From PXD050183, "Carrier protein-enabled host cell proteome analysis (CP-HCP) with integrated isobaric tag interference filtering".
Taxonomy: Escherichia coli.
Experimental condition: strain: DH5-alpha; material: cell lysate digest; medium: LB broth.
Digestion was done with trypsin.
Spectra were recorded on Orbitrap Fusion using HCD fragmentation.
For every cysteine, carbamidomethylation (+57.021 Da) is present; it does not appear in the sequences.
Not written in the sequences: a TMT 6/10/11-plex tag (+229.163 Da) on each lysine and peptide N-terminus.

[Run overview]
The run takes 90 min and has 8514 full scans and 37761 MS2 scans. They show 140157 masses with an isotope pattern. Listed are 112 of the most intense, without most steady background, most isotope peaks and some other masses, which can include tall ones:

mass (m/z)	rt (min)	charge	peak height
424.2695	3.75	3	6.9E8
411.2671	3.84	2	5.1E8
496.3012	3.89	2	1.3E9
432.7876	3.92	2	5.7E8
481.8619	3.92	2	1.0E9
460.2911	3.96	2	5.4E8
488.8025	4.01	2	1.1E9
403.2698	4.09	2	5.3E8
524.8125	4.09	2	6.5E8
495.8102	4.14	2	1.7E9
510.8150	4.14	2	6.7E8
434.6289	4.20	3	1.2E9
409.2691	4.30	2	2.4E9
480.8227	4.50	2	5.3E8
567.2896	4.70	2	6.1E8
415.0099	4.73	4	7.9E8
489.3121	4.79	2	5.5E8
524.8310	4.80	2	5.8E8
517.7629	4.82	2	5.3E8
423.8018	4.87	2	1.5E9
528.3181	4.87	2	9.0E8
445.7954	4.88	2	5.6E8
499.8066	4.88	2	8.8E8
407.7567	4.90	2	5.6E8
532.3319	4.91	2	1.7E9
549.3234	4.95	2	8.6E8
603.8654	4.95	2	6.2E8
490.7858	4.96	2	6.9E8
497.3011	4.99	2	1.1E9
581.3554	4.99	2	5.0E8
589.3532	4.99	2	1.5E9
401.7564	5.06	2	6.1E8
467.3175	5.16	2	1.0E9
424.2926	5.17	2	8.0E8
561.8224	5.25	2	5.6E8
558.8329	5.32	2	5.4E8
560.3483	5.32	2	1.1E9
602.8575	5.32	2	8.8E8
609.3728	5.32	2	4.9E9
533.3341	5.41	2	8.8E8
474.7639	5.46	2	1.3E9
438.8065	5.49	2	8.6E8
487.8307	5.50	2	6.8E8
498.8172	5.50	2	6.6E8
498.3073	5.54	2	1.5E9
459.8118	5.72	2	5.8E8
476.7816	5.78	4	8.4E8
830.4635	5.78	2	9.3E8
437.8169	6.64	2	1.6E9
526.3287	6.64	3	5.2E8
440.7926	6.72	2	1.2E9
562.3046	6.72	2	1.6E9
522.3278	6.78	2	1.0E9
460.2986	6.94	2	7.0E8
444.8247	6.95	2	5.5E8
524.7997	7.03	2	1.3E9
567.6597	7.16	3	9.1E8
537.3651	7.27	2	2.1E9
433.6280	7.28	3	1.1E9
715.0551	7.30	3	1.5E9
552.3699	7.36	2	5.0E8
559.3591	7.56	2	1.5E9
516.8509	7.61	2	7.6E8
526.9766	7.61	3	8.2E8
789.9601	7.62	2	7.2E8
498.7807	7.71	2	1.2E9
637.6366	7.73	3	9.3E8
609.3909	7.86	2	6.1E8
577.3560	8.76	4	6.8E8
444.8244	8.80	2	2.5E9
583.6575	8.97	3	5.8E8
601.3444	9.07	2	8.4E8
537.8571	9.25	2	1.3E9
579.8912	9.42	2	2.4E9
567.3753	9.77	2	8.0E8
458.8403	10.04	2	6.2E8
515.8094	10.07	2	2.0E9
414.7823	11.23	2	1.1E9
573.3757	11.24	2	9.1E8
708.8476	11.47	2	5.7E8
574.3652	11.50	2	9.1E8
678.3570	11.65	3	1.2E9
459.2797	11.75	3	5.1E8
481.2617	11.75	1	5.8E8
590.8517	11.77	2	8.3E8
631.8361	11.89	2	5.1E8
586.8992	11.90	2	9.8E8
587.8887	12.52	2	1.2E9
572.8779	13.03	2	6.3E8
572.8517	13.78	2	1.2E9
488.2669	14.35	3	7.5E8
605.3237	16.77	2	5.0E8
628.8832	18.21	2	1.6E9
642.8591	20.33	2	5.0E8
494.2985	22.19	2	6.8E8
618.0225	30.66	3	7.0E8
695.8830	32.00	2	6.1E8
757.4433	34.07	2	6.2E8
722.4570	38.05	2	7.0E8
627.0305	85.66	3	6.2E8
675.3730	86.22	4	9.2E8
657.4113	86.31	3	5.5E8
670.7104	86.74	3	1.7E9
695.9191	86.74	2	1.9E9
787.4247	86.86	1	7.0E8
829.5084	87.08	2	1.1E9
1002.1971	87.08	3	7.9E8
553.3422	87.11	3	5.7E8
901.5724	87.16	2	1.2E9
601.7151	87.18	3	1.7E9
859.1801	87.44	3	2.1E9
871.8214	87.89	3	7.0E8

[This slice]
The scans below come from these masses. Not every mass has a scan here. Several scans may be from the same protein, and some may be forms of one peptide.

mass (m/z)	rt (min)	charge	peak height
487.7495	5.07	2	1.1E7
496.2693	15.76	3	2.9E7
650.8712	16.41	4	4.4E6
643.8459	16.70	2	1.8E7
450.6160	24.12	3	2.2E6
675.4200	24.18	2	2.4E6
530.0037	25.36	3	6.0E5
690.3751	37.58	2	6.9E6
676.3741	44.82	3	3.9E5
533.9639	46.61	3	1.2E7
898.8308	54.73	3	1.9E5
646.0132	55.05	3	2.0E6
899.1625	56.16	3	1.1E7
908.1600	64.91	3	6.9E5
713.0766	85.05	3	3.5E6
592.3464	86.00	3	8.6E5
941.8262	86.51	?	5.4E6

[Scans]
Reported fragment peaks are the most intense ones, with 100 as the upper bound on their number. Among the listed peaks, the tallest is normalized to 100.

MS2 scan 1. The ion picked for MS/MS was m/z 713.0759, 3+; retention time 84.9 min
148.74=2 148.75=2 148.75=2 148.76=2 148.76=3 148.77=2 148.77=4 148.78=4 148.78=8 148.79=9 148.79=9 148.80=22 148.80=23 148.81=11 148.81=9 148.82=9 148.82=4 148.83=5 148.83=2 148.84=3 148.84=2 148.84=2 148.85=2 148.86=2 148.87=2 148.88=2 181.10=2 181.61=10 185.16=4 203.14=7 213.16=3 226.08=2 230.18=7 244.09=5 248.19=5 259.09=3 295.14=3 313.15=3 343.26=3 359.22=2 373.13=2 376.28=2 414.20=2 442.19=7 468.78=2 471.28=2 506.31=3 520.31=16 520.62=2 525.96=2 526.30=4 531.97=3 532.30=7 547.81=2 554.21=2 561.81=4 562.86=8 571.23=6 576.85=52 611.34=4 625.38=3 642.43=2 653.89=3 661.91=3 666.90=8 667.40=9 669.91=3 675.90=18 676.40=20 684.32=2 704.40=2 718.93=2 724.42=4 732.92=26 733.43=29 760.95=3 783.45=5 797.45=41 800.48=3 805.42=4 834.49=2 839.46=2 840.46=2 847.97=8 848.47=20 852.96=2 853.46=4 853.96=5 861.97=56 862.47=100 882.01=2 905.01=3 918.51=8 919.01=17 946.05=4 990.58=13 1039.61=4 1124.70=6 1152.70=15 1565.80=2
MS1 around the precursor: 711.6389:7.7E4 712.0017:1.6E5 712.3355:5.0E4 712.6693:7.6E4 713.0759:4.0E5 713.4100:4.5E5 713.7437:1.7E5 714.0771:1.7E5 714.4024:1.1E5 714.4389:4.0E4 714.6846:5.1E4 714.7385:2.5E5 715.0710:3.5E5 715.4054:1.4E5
Leading candidate: EGTRPAVVIPTNEELVIA - high, 99%
From: Acetate kinase (ackA, P0A6A5)
Assigned peaks:
203.14: y2
359.22: b1
1039.61: b8
520.31: b8^2
1152.70: b9
576.85: b9^2
625.38: b10^2
675.90: b11^2
732.92: b12^2
797.45: b13^2
861.97: b14^2
918.51: b15^2
666.90: b11-H2O^2
852.96: b14-H2O^2
853.46: b14-NH3^2
1124.70: a9
295.14: PTN-H2O internal
313.15: PTN internal
373.13: NEE internal
442.19: PTNE internal
571.23: PTNEE internal
684.32: PTNEEL internal
667.40: b11-H2O^2+i
676.40: b11^2+i
733.43: b12^2+i
853.96: b14-NH3^2+i
862.47: b14^2+i
919.01: b15^2+i

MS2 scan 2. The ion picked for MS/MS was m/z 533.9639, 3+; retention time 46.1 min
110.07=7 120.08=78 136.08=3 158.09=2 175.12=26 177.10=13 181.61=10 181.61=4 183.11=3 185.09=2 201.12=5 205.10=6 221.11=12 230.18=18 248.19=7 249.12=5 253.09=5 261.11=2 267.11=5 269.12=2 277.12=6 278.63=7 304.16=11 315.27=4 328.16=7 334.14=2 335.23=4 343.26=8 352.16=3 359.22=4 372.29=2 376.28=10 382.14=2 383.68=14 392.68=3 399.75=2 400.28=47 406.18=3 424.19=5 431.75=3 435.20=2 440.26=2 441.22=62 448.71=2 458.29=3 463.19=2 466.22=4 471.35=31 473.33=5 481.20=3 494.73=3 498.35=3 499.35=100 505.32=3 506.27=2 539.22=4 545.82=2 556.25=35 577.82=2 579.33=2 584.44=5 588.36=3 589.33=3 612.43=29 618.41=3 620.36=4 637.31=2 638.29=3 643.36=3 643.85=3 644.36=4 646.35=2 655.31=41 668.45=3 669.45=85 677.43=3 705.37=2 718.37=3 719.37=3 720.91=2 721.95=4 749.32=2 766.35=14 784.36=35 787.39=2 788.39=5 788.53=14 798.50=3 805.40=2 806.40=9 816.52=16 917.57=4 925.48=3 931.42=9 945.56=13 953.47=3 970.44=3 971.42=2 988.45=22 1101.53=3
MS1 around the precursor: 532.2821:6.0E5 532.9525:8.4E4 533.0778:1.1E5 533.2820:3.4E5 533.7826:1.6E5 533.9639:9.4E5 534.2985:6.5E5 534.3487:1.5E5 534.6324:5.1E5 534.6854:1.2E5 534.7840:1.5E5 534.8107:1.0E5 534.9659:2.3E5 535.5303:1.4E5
Leading candidate: LGVLGFEVDHER - high, 99%
From: Acetate kinase (ackA, P0A6A5)
Assigned peaks:
175.12: y1
304.16: y2
441.22: y3
221.11: y3^2
556.25: y4
278.63: y4^2
655.31: y5
328.16: y5^2
784.36: y6
392.68: y6^2
931.42: y7
466.22: y7^2
988.45: y8
494.73: y8^2
1101.53: y9
612.43: b4
669.45: b5
816.52: b6
945.56: b7
158.09: y1-NH3
424.19: y3-NH3
539.22: y4-NH3
637.31: y5-H2O
638.29: y5-NH3
766.35: y6-H2O
383.68: y6-H2O^2
970.44: y8-H2O
971.42: y8-NH3
788.53: a6
177.10: GF-CO internal
205.10: GF internal
249.12: FE-CO internal
253.09: DH internal
267.11: HE internal
277.12: FE internal
334.14: GFE internal
352.16: VDH internal
382.14: DHE internal
481.20: EVDH internal
110.07: imm H
120.08: imm F

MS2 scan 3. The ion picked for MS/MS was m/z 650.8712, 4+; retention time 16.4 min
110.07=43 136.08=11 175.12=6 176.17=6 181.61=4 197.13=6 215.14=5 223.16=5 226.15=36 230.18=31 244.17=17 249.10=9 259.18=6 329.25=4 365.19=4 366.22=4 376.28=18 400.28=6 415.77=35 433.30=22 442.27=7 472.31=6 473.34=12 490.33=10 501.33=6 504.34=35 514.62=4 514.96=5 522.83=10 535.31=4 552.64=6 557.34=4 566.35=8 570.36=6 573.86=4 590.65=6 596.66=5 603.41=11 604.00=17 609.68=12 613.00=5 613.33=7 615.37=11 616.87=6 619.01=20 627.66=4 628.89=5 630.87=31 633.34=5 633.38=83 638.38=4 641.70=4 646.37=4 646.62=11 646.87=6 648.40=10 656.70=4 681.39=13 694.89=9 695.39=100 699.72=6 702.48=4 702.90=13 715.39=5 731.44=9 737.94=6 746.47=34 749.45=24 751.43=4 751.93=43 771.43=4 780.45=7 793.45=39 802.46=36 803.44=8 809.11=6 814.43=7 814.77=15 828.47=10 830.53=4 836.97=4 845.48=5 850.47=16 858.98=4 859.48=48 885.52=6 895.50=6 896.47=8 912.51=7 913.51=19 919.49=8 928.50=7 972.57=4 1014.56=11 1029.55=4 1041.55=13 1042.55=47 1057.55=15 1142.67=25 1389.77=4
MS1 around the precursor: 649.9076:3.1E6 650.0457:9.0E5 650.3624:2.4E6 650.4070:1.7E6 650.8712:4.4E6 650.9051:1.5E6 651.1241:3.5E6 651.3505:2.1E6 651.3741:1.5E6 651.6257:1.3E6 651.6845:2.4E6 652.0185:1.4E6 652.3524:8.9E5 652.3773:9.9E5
Leading candidate: KQDLTSEEITNHIEAGK - high, 99%
From: Recombination-associated protein RdgC (rdgC, Q8XEA1)
Assigned peaks:
376.28: y1
433.30: y2
504.34: y3
633.38: y4
746.47: y5
442.27: y6^2
830.53: b3
415.77: b3^2
472.31: b4^2
522.83: b5^2
566.35: b6^2
630.87: b7^2
1389.77: b8
695.39: b8^2
751.93: b9^2
802.46: b10^2
859.48: b11^2
619.01: b12^3
656.70: b13^3
699.72: b14^3
615.37: y4-H2O
557.34: b6-H2O^2
793.45: b10-H2O^2
850.47: b11-H2O^2
919.49: b12-NH3^2
646.37: prec-H2O^4
646.62: prec-NH3^4
197.13: LT-H2O internal
215.14: LT internal
110.07: imm H
646.87: prec-NH3^4+i

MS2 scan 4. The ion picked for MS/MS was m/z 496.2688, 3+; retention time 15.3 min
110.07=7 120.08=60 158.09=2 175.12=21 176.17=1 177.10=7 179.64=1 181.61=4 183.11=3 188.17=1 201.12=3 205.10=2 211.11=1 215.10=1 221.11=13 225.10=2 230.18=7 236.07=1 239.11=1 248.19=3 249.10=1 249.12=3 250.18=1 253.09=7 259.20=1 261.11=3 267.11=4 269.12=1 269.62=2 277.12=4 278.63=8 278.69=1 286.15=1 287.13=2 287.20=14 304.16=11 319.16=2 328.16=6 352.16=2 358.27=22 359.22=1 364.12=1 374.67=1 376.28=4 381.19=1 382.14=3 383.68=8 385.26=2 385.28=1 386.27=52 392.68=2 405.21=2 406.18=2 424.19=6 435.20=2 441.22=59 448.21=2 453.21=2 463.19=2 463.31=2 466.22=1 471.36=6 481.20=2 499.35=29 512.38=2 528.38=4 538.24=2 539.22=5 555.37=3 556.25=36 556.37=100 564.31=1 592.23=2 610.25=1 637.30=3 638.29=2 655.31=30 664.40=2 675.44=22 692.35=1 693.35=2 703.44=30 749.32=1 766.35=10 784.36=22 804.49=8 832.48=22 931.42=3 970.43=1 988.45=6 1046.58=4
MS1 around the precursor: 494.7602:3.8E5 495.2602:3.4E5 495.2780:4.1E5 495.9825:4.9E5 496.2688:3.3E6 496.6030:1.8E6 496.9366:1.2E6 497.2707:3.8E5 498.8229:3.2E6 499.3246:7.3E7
Compared with scan 2, this peptide measures about 113.09 Da lighter. Shared peaks include that scan's y4^2, y5, y5^2, y6, y6^2, y7, y7^2 and y8. Shifted by that mass: that scan's b6 to 703.44 (b5 here), b7 to 832.48 (b6 here).
Leading candidate: GVLGFEVDHER - high, 99%
From: Acetate kinase (ackA, P0A6A5)
Assigned peaks:
175.12: y1
304.16: y2
441.22: y3
221.11: y3^2
556.25: y4
278.63: y4^2
655.31: y5
328.16: y5^2
784.36: y6
392.68: y6^2
931.42: y7
466.22: y7^2
988.45: y8
703.44: b5
832.48: b6
1046.58: b8
158.09: y1-NH3
286.15: y2-H2O
287.13: y2-NH3
424.19: y3-NH3
538.24: y4-H2O
539.22: y4-NH3
269.62: y4-H2O^2
637.30: y5-H2O
638.29: y5-NH3
319.16: y5-H2O^2
766.35: y6-H2O
383.68: y6-H2O^2
970.43: y8-H2O
804.49: a6
177.10: GF-CO internal
205.10: GF internal
215.10: VD internal
225.10: DH-CO internal
239.11: HE-CO internal
249.10: HE-H2O internal
249.12: FE-CO internal
253.09: DH internal
267.11: HE internal
277.12: FE internal
352.16: VDH internal
364.12: DHE-H2O internal
382.14: DHE internal
481.20: EVDH internal
110.07: imm H
120.08: imm F

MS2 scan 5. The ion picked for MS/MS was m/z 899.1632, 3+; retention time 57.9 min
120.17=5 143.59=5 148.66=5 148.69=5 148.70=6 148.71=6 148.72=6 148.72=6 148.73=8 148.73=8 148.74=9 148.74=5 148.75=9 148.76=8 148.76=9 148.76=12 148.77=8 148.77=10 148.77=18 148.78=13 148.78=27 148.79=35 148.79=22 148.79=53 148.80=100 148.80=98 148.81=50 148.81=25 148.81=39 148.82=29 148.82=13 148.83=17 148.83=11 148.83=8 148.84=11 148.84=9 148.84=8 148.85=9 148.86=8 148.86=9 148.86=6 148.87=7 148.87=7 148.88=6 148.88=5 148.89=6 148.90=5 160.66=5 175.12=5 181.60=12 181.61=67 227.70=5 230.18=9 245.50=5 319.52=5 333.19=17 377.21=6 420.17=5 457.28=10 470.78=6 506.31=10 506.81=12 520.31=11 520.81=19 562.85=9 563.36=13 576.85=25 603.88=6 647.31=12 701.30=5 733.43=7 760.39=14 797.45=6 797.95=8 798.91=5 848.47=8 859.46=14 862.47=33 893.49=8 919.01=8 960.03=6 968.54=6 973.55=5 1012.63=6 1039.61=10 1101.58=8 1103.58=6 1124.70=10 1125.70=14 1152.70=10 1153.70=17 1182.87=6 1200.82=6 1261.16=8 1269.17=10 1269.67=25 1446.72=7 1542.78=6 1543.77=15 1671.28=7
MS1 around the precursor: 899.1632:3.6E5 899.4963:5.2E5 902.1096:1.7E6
Compared with scan 1, the neutral mass is about 558.26 Da heavier. The peaks in common include scan 1's b8, b8^2, b9 and b9^2.
Leading candidate: EGTRPAVVIPTN[+0.9840]EELVIAQDASR - fairly high, 95%
From: Acetate kinase (ackA, P0A6A5)
Assigned peaks:
175.12: y1
333.19: y3
647.31: y6
760.39: y7
859.46: y8
1101.58: y10
1446.72: y13
1543.77: y14
470.78: b7^2
1039.61: b8
520.31: b8^2
1152.70: b9
576.85: b9^2
733.43: b12^2
797.95: b13^2
862.47: b14^2
919.01: b15^2
968.54: b16^2
1261.16: b22^2
377.21: b5-NH3^2
960.03: b16-NH3^2
1124.70: a9
893.49: prec-NH3^3
1125.70: a9+i

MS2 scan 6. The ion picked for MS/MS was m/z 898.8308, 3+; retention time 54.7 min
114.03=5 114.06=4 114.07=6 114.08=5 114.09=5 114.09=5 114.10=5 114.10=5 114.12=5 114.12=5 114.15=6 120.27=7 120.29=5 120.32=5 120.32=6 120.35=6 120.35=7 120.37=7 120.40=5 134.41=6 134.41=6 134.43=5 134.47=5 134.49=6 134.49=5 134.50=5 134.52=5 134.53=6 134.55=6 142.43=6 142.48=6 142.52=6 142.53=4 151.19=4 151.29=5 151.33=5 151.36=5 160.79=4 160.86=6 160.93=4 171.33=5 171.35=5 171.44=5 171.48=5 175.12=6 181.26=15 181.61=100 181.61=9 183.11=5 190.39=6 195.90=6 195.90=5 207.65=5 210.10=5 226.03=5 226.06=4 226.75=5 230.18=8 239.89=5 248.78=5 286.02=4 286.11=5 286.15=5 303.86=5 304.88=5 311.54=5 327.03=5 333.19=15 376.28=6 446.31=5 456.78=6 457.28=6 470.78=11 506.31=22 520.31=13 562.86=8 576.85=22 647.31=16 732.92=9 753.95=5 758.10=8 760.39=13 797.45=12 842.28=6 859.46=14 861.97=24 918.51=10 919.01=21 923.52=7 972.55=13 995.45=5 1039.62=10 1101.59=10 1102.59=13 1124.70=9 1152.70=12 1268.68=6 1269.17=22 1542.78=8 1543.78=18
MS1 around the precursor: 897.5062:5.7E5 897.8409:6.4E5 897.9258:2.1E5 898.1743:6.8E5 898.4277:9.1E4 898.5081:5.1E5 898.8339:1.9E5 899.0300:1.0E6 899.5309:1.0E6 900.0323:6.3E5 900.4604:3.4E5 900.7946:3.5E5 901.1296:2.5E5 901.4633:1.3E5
Relative to scan 5, this peptide measures about 1.00 Da lighter. The peaks in common include scan 5's b9, b9^2, y1, y3, y6, y7, y8 and y10. Moved by the same mass, divided by the ion's charge: that scan's b12^2 to 732.92, b13^2 to 797.45, b14^2 to 861.97, b15^2 to 918.51, y14 to 1542.78.
Leading candidate: EGTRPAVVIPTNEELVIAQDASR - high, 99%
From: Acetate kinase (ackA, P0A6A5)
Assigned peaks:
175.12: y1
333.19: y3
647.31: y6
760.39: y7
859.46: y8
972.55: y9
1101.59: y10
1542.78: y14
470.78: b7^2
1039.62: b8
520.31: b8^2
1152.70: b9
576.85: b9^2
732.92: b12^2
797.45: b13^2
861.97: b14^2
918.51: b15^2
923.52: b7-NH3
1124.70: a9
919.01: b15^2+i
1102.59: y10+i

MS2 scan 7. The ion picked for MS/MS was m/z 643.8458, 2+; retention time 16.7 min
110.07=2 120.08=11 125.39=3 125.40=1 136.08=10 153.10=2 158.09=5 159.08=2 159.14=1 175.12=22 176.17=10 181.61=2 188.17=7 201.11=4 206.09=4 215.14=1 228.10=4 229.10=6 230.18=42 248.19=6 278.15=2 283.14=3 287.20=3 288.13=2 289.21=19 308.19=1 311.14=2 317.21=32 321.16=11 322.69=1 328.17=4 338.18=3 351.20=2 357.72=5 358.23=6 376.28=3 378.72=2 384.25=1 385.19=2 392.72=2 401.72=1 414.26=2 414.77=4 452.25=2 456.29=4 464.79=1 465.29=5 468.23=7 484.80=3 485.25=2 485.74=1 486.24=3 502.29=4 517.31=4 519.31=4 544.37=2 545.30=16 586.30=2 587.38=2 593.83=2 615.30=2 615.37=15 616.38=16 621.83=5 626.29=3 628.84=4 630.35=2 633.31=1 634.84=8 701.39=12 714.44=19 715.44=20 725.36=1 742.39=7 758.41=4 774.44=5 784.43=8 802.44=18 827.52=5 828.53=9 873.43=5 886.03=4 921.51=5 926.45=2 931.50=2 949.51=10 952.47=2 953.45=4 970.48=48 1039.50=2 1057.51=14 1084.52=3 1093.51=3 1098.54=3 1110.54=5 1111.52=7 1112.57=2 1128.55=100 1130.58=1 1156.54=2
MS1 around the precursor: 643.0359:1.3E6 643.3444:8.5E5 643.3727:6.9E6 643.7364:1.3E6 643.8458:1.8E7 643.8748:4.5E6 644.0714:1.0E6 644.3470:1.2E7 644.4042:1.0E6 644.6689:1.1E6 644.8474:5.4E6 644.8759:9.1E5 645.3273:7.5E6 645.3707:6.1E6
Leading candidate: SPMVGTFYR - high, 99%
From: Biotin carboxyl carrier protein of acetyl-CoA carboxylase (accB, P0ABE0)
Assigned peaks:
175.12: y1
338.18: y2
485.25: y3
586.30: y4
742.39: y6
873.43: y7
970.48: y8
485.74: y8^2
701.39: b5
802.44: b6
949.51: b7
1112.57: b8
158.09: y1-NH3
321.16: y2-NH3
468.23: y3-NH3
626.29: y5-NH3
725.36: y6-NH3
952.47: y8-H2O
953.45: y8-NH3
784.43: b6-H2O
931.50: b7-H2O
921.51: a7
634.84: prec-H2O^2
328.17: PMV internal
385.19: PMVG internal
486.24: PMVGT internal
633.31: PMVGTF internal
120.08: imm F
136.08: imm Y

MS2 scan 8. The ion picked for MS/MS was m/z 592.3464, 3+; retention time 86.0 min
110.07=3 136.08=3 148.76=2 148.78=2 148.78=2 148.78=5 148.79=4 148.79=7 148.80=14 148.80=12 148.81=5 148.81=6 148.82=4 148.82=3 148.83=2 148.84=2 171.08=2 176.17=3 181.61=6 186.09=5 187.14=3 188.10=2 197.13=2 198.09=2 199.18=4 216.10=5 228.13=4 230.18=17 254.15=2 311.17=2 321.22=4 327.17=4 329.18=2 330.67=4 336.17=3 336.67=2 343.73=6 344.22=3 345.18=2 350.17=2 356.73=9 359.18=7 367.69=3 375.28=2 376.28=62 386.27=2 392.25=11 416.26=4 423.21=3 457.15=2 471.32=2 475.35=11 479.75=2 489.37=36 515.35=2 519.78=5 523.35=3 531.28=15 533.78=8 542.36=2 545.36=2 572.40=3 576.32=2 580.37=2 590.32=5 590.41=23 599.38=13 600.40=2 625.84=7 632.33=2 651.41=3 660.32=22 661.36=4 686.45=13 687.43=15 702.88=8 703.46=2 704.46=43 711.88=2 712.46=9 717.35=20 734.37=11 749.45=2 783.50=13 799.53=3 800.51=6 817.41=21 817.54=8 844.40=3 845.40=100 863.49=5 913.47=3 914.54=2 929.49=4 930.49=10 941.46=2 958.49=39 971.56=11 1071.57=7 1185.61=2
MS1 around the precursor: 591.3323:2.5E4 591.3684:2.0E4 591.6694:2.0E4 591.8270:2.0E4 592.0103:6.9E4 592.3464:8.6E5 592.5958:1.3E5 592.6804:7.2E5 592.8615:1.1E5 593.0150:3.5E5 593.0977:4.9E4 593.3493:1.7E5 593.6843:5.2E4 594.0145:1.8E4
Leading candidate: WDEGQLLNTLK - high, 99%
From: Apolipoprotein N-acyltransferase (lnt, Q8XBK2)
Assigned peaks:
376.28: y1
489.37: y2
590.41: y3
704.46: y4
817.54: y5
416.26: b1
531.28: b2
660.32: b3
717.35: b4
845.40: b5
958.49: b6
1071.57: b7
1185.61: b8
572.40: y3-H2O
686.45: y4-H2O
687.43: y4-NH3
343.73: y4-H2O^2
344.22: y4-NH3^2
799.53: y5-H2O
800.51: y5-NH3
941.46: b6-NH3
632.33: a3
817.41: a5
930.49: a6
186.09: GQ internal
188.10: NT-CO internal
198.09: NT-H2O internal
216.10: NT internal
228.13: LN internal
311.17: LNT-H2O internal
329.18: LNT internal

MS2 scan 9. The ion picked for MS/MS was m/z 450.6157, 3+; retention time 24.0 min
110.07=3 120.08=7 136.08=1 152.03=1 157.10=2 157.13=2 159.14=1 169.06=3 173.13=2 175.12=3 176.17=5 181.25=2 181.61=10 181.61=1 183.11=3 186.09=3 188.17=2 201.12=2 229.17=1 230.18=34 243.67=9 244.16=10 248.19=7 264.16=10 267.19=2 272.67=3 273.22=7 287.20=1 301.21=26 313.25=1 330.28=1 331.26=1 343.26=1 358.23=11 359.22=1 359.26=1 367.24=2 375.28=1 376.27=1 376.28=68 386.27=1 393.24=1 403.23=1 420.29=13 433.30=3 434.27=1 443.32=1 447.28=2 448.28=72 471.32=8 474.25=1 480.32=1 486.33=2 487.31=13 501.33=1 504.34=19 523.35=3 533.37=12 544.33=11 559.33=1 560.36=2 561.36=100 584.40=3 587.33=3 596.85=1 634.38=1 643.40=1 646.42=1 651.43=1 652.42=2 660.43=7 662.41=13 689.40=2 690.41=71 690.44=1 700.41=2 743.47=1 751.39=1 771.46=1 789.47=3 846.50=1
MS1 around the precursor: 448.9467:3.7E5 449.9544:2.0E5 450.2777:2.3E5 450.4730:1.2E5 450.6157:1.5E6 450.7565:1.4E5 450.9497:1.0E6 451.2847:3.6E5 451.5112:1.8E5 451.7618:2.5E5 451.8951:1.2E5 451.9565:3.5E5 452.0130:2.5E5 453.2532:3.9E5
Leading candidate: AFIEVGQK - high, 99%
From: Biotin carboxyl carrier protein of acetyl-CoA carboxylase (accB, P0ABE0)
Assigned peaks:
376.28: y1
504.34: y2
660.43: y4
301.21: b1
448.28: b2
561.36: b3
690.41: b4
789.47: b5
846.50: b6
359.26: y1-NH3
486.33: y2-H2O
487.31: y2-NH3
244.16: y2-NH3^2
544.33: y3-NH3
272.67: y3-NH3^2
643.40: y4-NH3
771.46: b5-H2O
273.22: a1
420.29: a2
533.37: a3
662.41: a4
157.10: VG internal
186.09: GQ internal
120.08: imm F

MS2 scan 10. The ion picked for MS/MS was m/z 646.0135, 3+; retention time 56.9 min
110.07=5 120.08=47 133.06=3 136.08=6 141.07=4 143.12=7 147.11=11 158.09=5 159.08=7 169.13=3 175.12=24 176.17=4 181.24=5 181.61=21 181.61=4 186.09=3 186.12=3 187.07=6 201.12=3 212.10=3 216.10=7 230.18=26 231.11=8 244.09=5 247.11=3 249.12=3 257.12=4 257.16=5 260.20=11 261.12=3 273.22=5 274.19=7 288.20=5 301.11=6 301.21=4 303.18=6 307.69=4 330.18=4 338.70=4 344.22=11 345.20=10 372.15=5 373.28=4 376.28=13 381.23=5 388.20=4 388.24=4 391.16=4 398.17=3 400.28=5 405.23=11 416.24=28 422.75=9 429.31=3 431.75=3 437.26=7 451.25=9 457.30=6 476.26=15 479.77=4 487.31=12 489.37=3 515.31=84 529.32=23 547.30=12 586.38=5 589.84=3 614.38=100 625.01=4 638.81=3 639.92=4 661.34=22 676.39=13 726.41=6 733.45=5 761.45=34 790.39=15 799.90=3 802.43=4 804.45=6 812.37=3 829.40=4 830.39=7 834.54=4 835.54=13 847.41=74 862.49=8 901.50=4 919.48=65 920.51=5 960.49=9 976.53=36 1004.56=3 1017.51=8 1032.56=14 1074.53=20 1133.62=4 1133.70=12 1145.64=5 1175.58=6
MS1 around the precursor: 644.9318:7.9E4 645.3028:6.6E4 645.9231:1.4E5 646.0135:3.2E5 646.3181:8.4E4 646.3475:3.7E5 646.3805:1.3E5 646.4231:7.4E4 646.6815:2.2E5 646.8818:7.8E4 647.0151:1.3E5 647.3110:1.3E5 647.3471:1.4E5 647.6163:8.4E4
Leading candidate: DAVVFTGGIGENAAMVR - high, 99%
From: Acetate kinase (ackA, P0A6A5)
Assigned peaks:
175.12: y1
274.19: y2
405.23: y3
476.26: y4
547.30: y5
661.34: y6
790.39: y7
847.41: y8
960.49: y9
1017.51: y10
1074.53: y11
1175.58: y12
614.38: b4
761.45: b5
862.49: b6
976.53: b8
158.09: y1-NH3
257.16: y2-NH3
388.20: y3-NH3
829.40: y8-H2O
830.39: y8-NH3
901.50: b7-H2O
141.07: TG-H2O internal
159.08: TG internal
186.09: NA internal
187.07: GE internal
216.10: TGG internal
231.11: FT-H2O internal
244.09: EN internal
249.12: FT internal
257.12: NAA internal
301.11: GEN internal
372.15: GENA internal
120.08: imm F

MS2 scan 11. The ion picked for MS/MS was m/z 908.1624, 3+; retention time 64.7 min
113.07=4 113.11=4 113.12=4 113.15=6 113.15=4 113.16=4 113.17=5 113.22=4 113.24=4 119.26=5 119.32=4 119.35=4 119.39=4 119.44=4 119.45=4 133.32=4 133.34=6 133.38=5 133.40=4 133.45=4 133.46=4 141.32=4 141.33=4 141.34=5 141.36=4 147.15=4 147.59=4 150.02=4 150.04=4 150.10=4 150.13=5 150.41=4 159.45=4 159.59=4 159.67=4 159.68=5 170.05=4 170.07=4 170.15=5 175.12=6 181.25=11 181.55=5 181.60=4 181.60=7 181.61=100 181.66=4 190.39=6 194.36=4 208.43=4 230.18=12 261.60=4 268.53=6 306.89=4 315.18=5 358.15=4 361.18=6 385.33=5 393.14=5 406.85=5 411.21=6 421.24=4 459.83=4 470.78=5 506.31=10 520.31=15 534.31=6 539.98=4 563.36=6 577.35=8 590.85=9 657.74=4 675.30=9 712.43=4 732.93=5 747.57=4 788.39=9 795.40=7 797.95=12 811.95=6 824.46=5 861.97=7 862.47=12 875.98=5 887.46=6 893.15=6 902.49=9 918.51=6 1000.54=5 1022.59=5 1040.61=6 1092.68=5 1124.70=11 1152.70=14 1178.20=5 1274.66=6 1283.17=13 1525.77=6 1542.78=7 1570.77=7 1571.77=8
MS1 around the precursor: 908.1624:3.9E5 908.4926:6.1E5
Relative to scan 6, this peptide measures about 27.99 Da heavier. Recurring here: scan 6's b7^2, b8^2, b9, b12^2, b14^2, b15^2 and y1. Shifted by that mass: scan 6's y3 to 361.18, y6 to 675.30, y7 to 788.39, y8 to 887.46, y9 to 1000.54.
Leading candidate: EGTRPAVVIPTNEELVIAQDAS[+27.9949]R - fairly high, 85%
From: Acetate kinase (ackA, P0A6A5)
Assigned peaks:
175.12: y1
361.18: y3
675.30: y6
788.39: y7
887.46: y8
1000.54: y9
1570.77: y14
421.24: b6^2
470.78: b7^2
520.31: b8^2
1152.70: b9
732.93: b12^2
861.97: b14^2
918.51: b15^2
1274.66: b22^2
824.46: b6-NH3
1022.59: b8-NH3
1124.70: a9
902.49: prec-NH3^3
862.47: b14^2+i
1571.77: y14+i

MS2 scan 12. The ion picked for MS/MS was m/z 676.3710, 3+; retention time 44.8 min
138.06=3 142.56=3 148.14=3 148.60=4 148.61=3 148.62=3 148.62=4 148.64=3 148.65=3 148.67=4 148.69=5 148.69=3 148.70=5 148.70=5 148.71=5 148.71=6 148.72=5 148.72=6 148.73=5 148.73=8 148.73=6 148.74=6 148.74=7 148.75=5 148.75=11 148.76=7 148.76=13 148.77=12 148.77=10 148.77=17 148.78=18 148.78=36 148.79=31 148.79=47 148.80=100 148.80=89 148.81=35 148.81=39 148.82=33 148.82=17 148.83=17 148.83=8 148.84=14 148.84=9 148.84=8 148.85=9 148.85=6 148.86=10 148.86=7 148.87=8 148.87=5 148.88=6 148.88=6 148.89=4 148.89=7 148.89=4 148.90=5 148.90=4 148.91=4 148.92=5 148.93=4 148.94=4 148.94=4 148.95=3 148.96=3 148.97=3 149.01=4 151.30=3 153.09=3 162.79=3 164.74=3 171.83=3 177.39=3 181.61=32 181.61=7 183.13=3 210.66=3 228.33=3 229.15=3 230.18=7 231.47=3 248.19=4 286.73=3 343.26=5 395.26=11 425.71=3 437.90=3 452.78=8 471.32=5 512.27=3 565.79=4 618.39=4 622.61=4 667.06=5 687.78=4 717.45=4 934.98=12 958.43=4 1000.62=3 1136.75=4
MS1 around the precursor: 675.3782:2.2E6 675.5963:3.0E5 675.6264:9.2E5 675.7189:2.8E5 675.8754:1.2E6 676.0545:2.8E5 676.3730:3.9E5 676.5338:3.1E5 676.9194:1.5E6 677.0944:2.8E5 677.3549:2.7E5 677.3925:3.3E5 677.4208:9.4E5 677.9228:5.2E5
Leading candidate: IQFVMCDDGSLKR - fairly high, 90%
From: Recombination-associated protein RdgC (rdgC, Q8XEA1)
Assigned peaks:
395.26: y5^2
452.78: y6^2
343.26: b1
471.32: b2
618.39: b3
717.45: b4

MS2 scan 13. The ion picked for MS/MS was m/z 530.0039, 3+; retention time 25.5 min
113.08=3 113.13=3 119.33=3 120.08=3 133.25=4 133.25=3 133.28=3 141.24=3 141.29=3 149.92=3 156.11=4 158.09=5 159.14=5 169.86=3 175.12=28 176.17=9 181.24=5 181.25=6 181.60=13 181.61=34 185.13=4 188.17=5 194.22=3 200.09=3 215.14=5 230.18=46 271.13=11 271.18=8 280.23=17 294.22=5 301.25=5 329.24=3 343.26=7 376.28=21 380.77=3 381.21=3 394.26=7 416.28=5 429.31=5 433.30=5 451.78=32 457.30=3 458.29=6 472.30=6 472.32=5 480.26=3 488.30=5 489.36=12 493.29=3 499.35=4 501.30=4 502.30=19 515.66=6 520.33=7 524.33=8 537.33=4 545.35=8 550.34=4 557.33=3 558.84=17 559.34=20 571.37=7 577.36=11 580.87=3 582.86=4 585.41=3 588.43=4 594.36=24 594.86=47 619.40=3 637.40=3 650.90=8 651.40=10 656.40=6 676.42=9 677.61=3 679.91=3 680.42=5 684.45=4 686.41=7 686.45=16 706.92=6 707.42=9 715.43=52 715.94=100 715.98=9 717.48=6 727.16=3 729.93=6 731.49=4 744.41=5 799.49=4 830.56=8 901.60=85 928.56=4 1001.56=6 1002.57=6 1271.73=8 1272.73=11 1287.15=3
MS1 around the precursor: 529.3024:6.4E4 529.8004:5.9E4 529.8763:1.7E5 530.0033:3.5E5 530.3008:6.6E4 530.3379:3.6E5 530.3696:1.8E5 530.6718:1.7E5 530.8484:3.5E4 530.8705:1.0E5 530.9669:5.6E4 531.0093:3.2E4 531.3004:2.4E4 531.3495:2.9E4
Leading candidate: KAEDTLALLR - high, 99%
From: Recombination-associated protein RdgC (rdgC, Q8XEA1)
Assigned peaks:
175.12: y1
472.32: y4
585.41: y5
686.45: y6
1001.56: y9
501.30: y9^2
294.22: b1^2
394.26: b3^2
451.78: b4^2
502.30: b5^2
558.84: b6^2
594.36: b7^2
650.90: b8^2
158.09: y1-NH3
271.18: y2-NH3
493.29: b5-H2O^2
524.33: prec-NH3^3
559.34: b6^2+i
651.40: b8^2+i
1002.57: y9+i

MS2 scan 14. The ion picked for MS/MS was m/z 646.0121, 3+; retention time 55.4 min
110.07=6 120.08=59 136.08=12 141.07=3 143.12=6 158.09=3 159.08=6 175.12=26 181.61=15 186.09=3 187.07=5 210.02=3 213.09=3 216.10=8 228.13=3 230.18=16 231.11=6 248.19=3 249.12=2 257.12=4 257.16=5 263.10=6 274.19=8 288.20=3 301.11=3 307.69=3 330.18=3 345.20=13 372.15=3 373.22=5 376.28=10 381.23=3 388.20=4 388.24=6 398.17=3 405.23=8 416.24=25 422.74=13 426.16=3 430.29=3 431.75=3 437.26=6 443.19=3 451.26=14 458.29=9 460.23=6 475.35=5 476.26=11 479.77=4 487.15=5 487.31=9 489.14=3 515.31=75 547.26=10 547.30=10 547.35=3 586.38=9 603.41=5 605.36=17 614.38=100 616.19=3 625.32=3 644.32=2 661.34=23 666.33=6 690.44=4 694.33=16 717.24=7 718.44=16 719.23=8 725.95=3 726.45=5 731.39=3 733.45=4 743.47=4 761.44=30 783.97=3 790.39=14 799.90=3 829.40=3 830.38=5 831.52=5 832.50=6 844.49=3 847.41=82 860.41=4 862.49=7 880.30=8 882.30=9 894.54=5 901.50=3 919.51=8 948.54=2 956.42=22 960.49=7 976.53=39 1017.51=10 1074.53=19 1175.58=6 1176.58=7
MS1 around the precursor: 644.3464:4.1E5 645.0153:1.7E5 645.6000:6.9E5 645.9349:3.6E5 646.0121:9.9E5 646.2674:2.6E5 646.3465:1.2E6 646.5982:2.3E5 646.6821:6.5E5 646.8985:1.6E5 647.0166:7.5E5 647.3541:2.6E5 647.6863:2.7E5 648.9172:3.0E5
The same precursor as scan 10, but 2 min earlier. Shared peaks include scan 10's y5, y6, y7, y8, y9, y10, y11 and y12.
Leading candidate: DAVVFTGGIGENAAMVR - high, 99%
From: Acetate kinase (ackA, P0A6A5)
Assigned peaks:
175.12: y1
274.19: y2
405.23: y3
476.26: y4
547.30: y5
661.34: y6
790.39: y7
847.41: y8
960.49: y9
1017.51: y10
1074.53: y11
1175.58: y12
614.38: b4
761.44: b5
862.49: b6
919.51: b7
976.53: b8
158.09: y1-NH3
257.16: y2-NH3
388.20: y3-NH3
644.32: y6-NH3
829.40: y8-H2O
830.38: y8-NH3
901.50: b7-H2O
948.54: a8
141.07: TG-H2O internal
159.08: TG internal
186.09: NA internal
187.07: GE internal
216.10: TGG internal
228.13: GGI internal
231.11: FT-H2O internal
249.12: FT internal
257.12: NAA internal
301.11: GEN internal
372.15: GENA internal
120.08: imm F
1176.58: y12+i

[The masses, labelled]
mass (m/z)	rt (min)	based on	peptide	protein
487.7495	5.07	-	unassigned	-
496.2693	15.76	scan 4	GVLGFEVDHER	ackA
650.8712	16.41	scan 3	KQDLTSEEITNHIEAGK	rdgC
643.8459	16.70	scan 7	SPMVGTFYR	accB
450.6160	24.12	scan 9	AFIEVGQK	accB
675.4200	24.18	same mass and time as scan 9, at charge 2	AFIEVGQK	accB
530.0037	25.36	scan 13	KAEDTLALLR	rdgC
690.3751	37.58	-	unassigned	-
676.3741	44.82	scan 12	IQFVMCDDGSLKR	rdgC
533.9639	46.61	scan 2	LGVLGFEVDHER	ackA
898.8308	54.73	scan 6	EGTRPAVVIPTNEELVIAQDASR	ackA
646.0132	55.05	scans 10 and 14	DAVVFTGGIGENAAMVR	ackA
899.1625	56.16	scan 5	EGTRPAVVIPTN[+0.9840]EELVIAQDASR	ackA
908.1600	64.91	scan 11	EGTRPAVVIPTNEELVIAQDAS[+27.9949]R	ackA
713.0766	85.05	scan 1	EGTRPAVVIPTNEELVIA	ackA
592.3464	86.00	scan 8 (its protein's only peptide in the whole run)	WDEGQLLNTLK	lnt (rests on one peptide)
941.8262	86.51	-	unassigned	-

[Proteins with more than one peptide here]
- Scans 1, 2, 4, 5, 6, 10, 11 and 14: 5 peptides of Acetate kinase (ackA, P0A6A5). These scans cover residues 326-342, 349-360 and 375-397 of its 400 residues.
- Scans 3, 12 and 13: 3 peptides of Recombination-associated protein RdgC (rdgC, Q8XEA1). These scans cover residues 146-155, 211-227 and 240-252 of its 303 residues.
- Scans 7 and 9: 2 peptides of Biotin carboxyl carrier protein of acetyl-CoA carboxylase (accB, P0ABE0). These scans cover residues 85-93 and 101-108 of its 156 residues.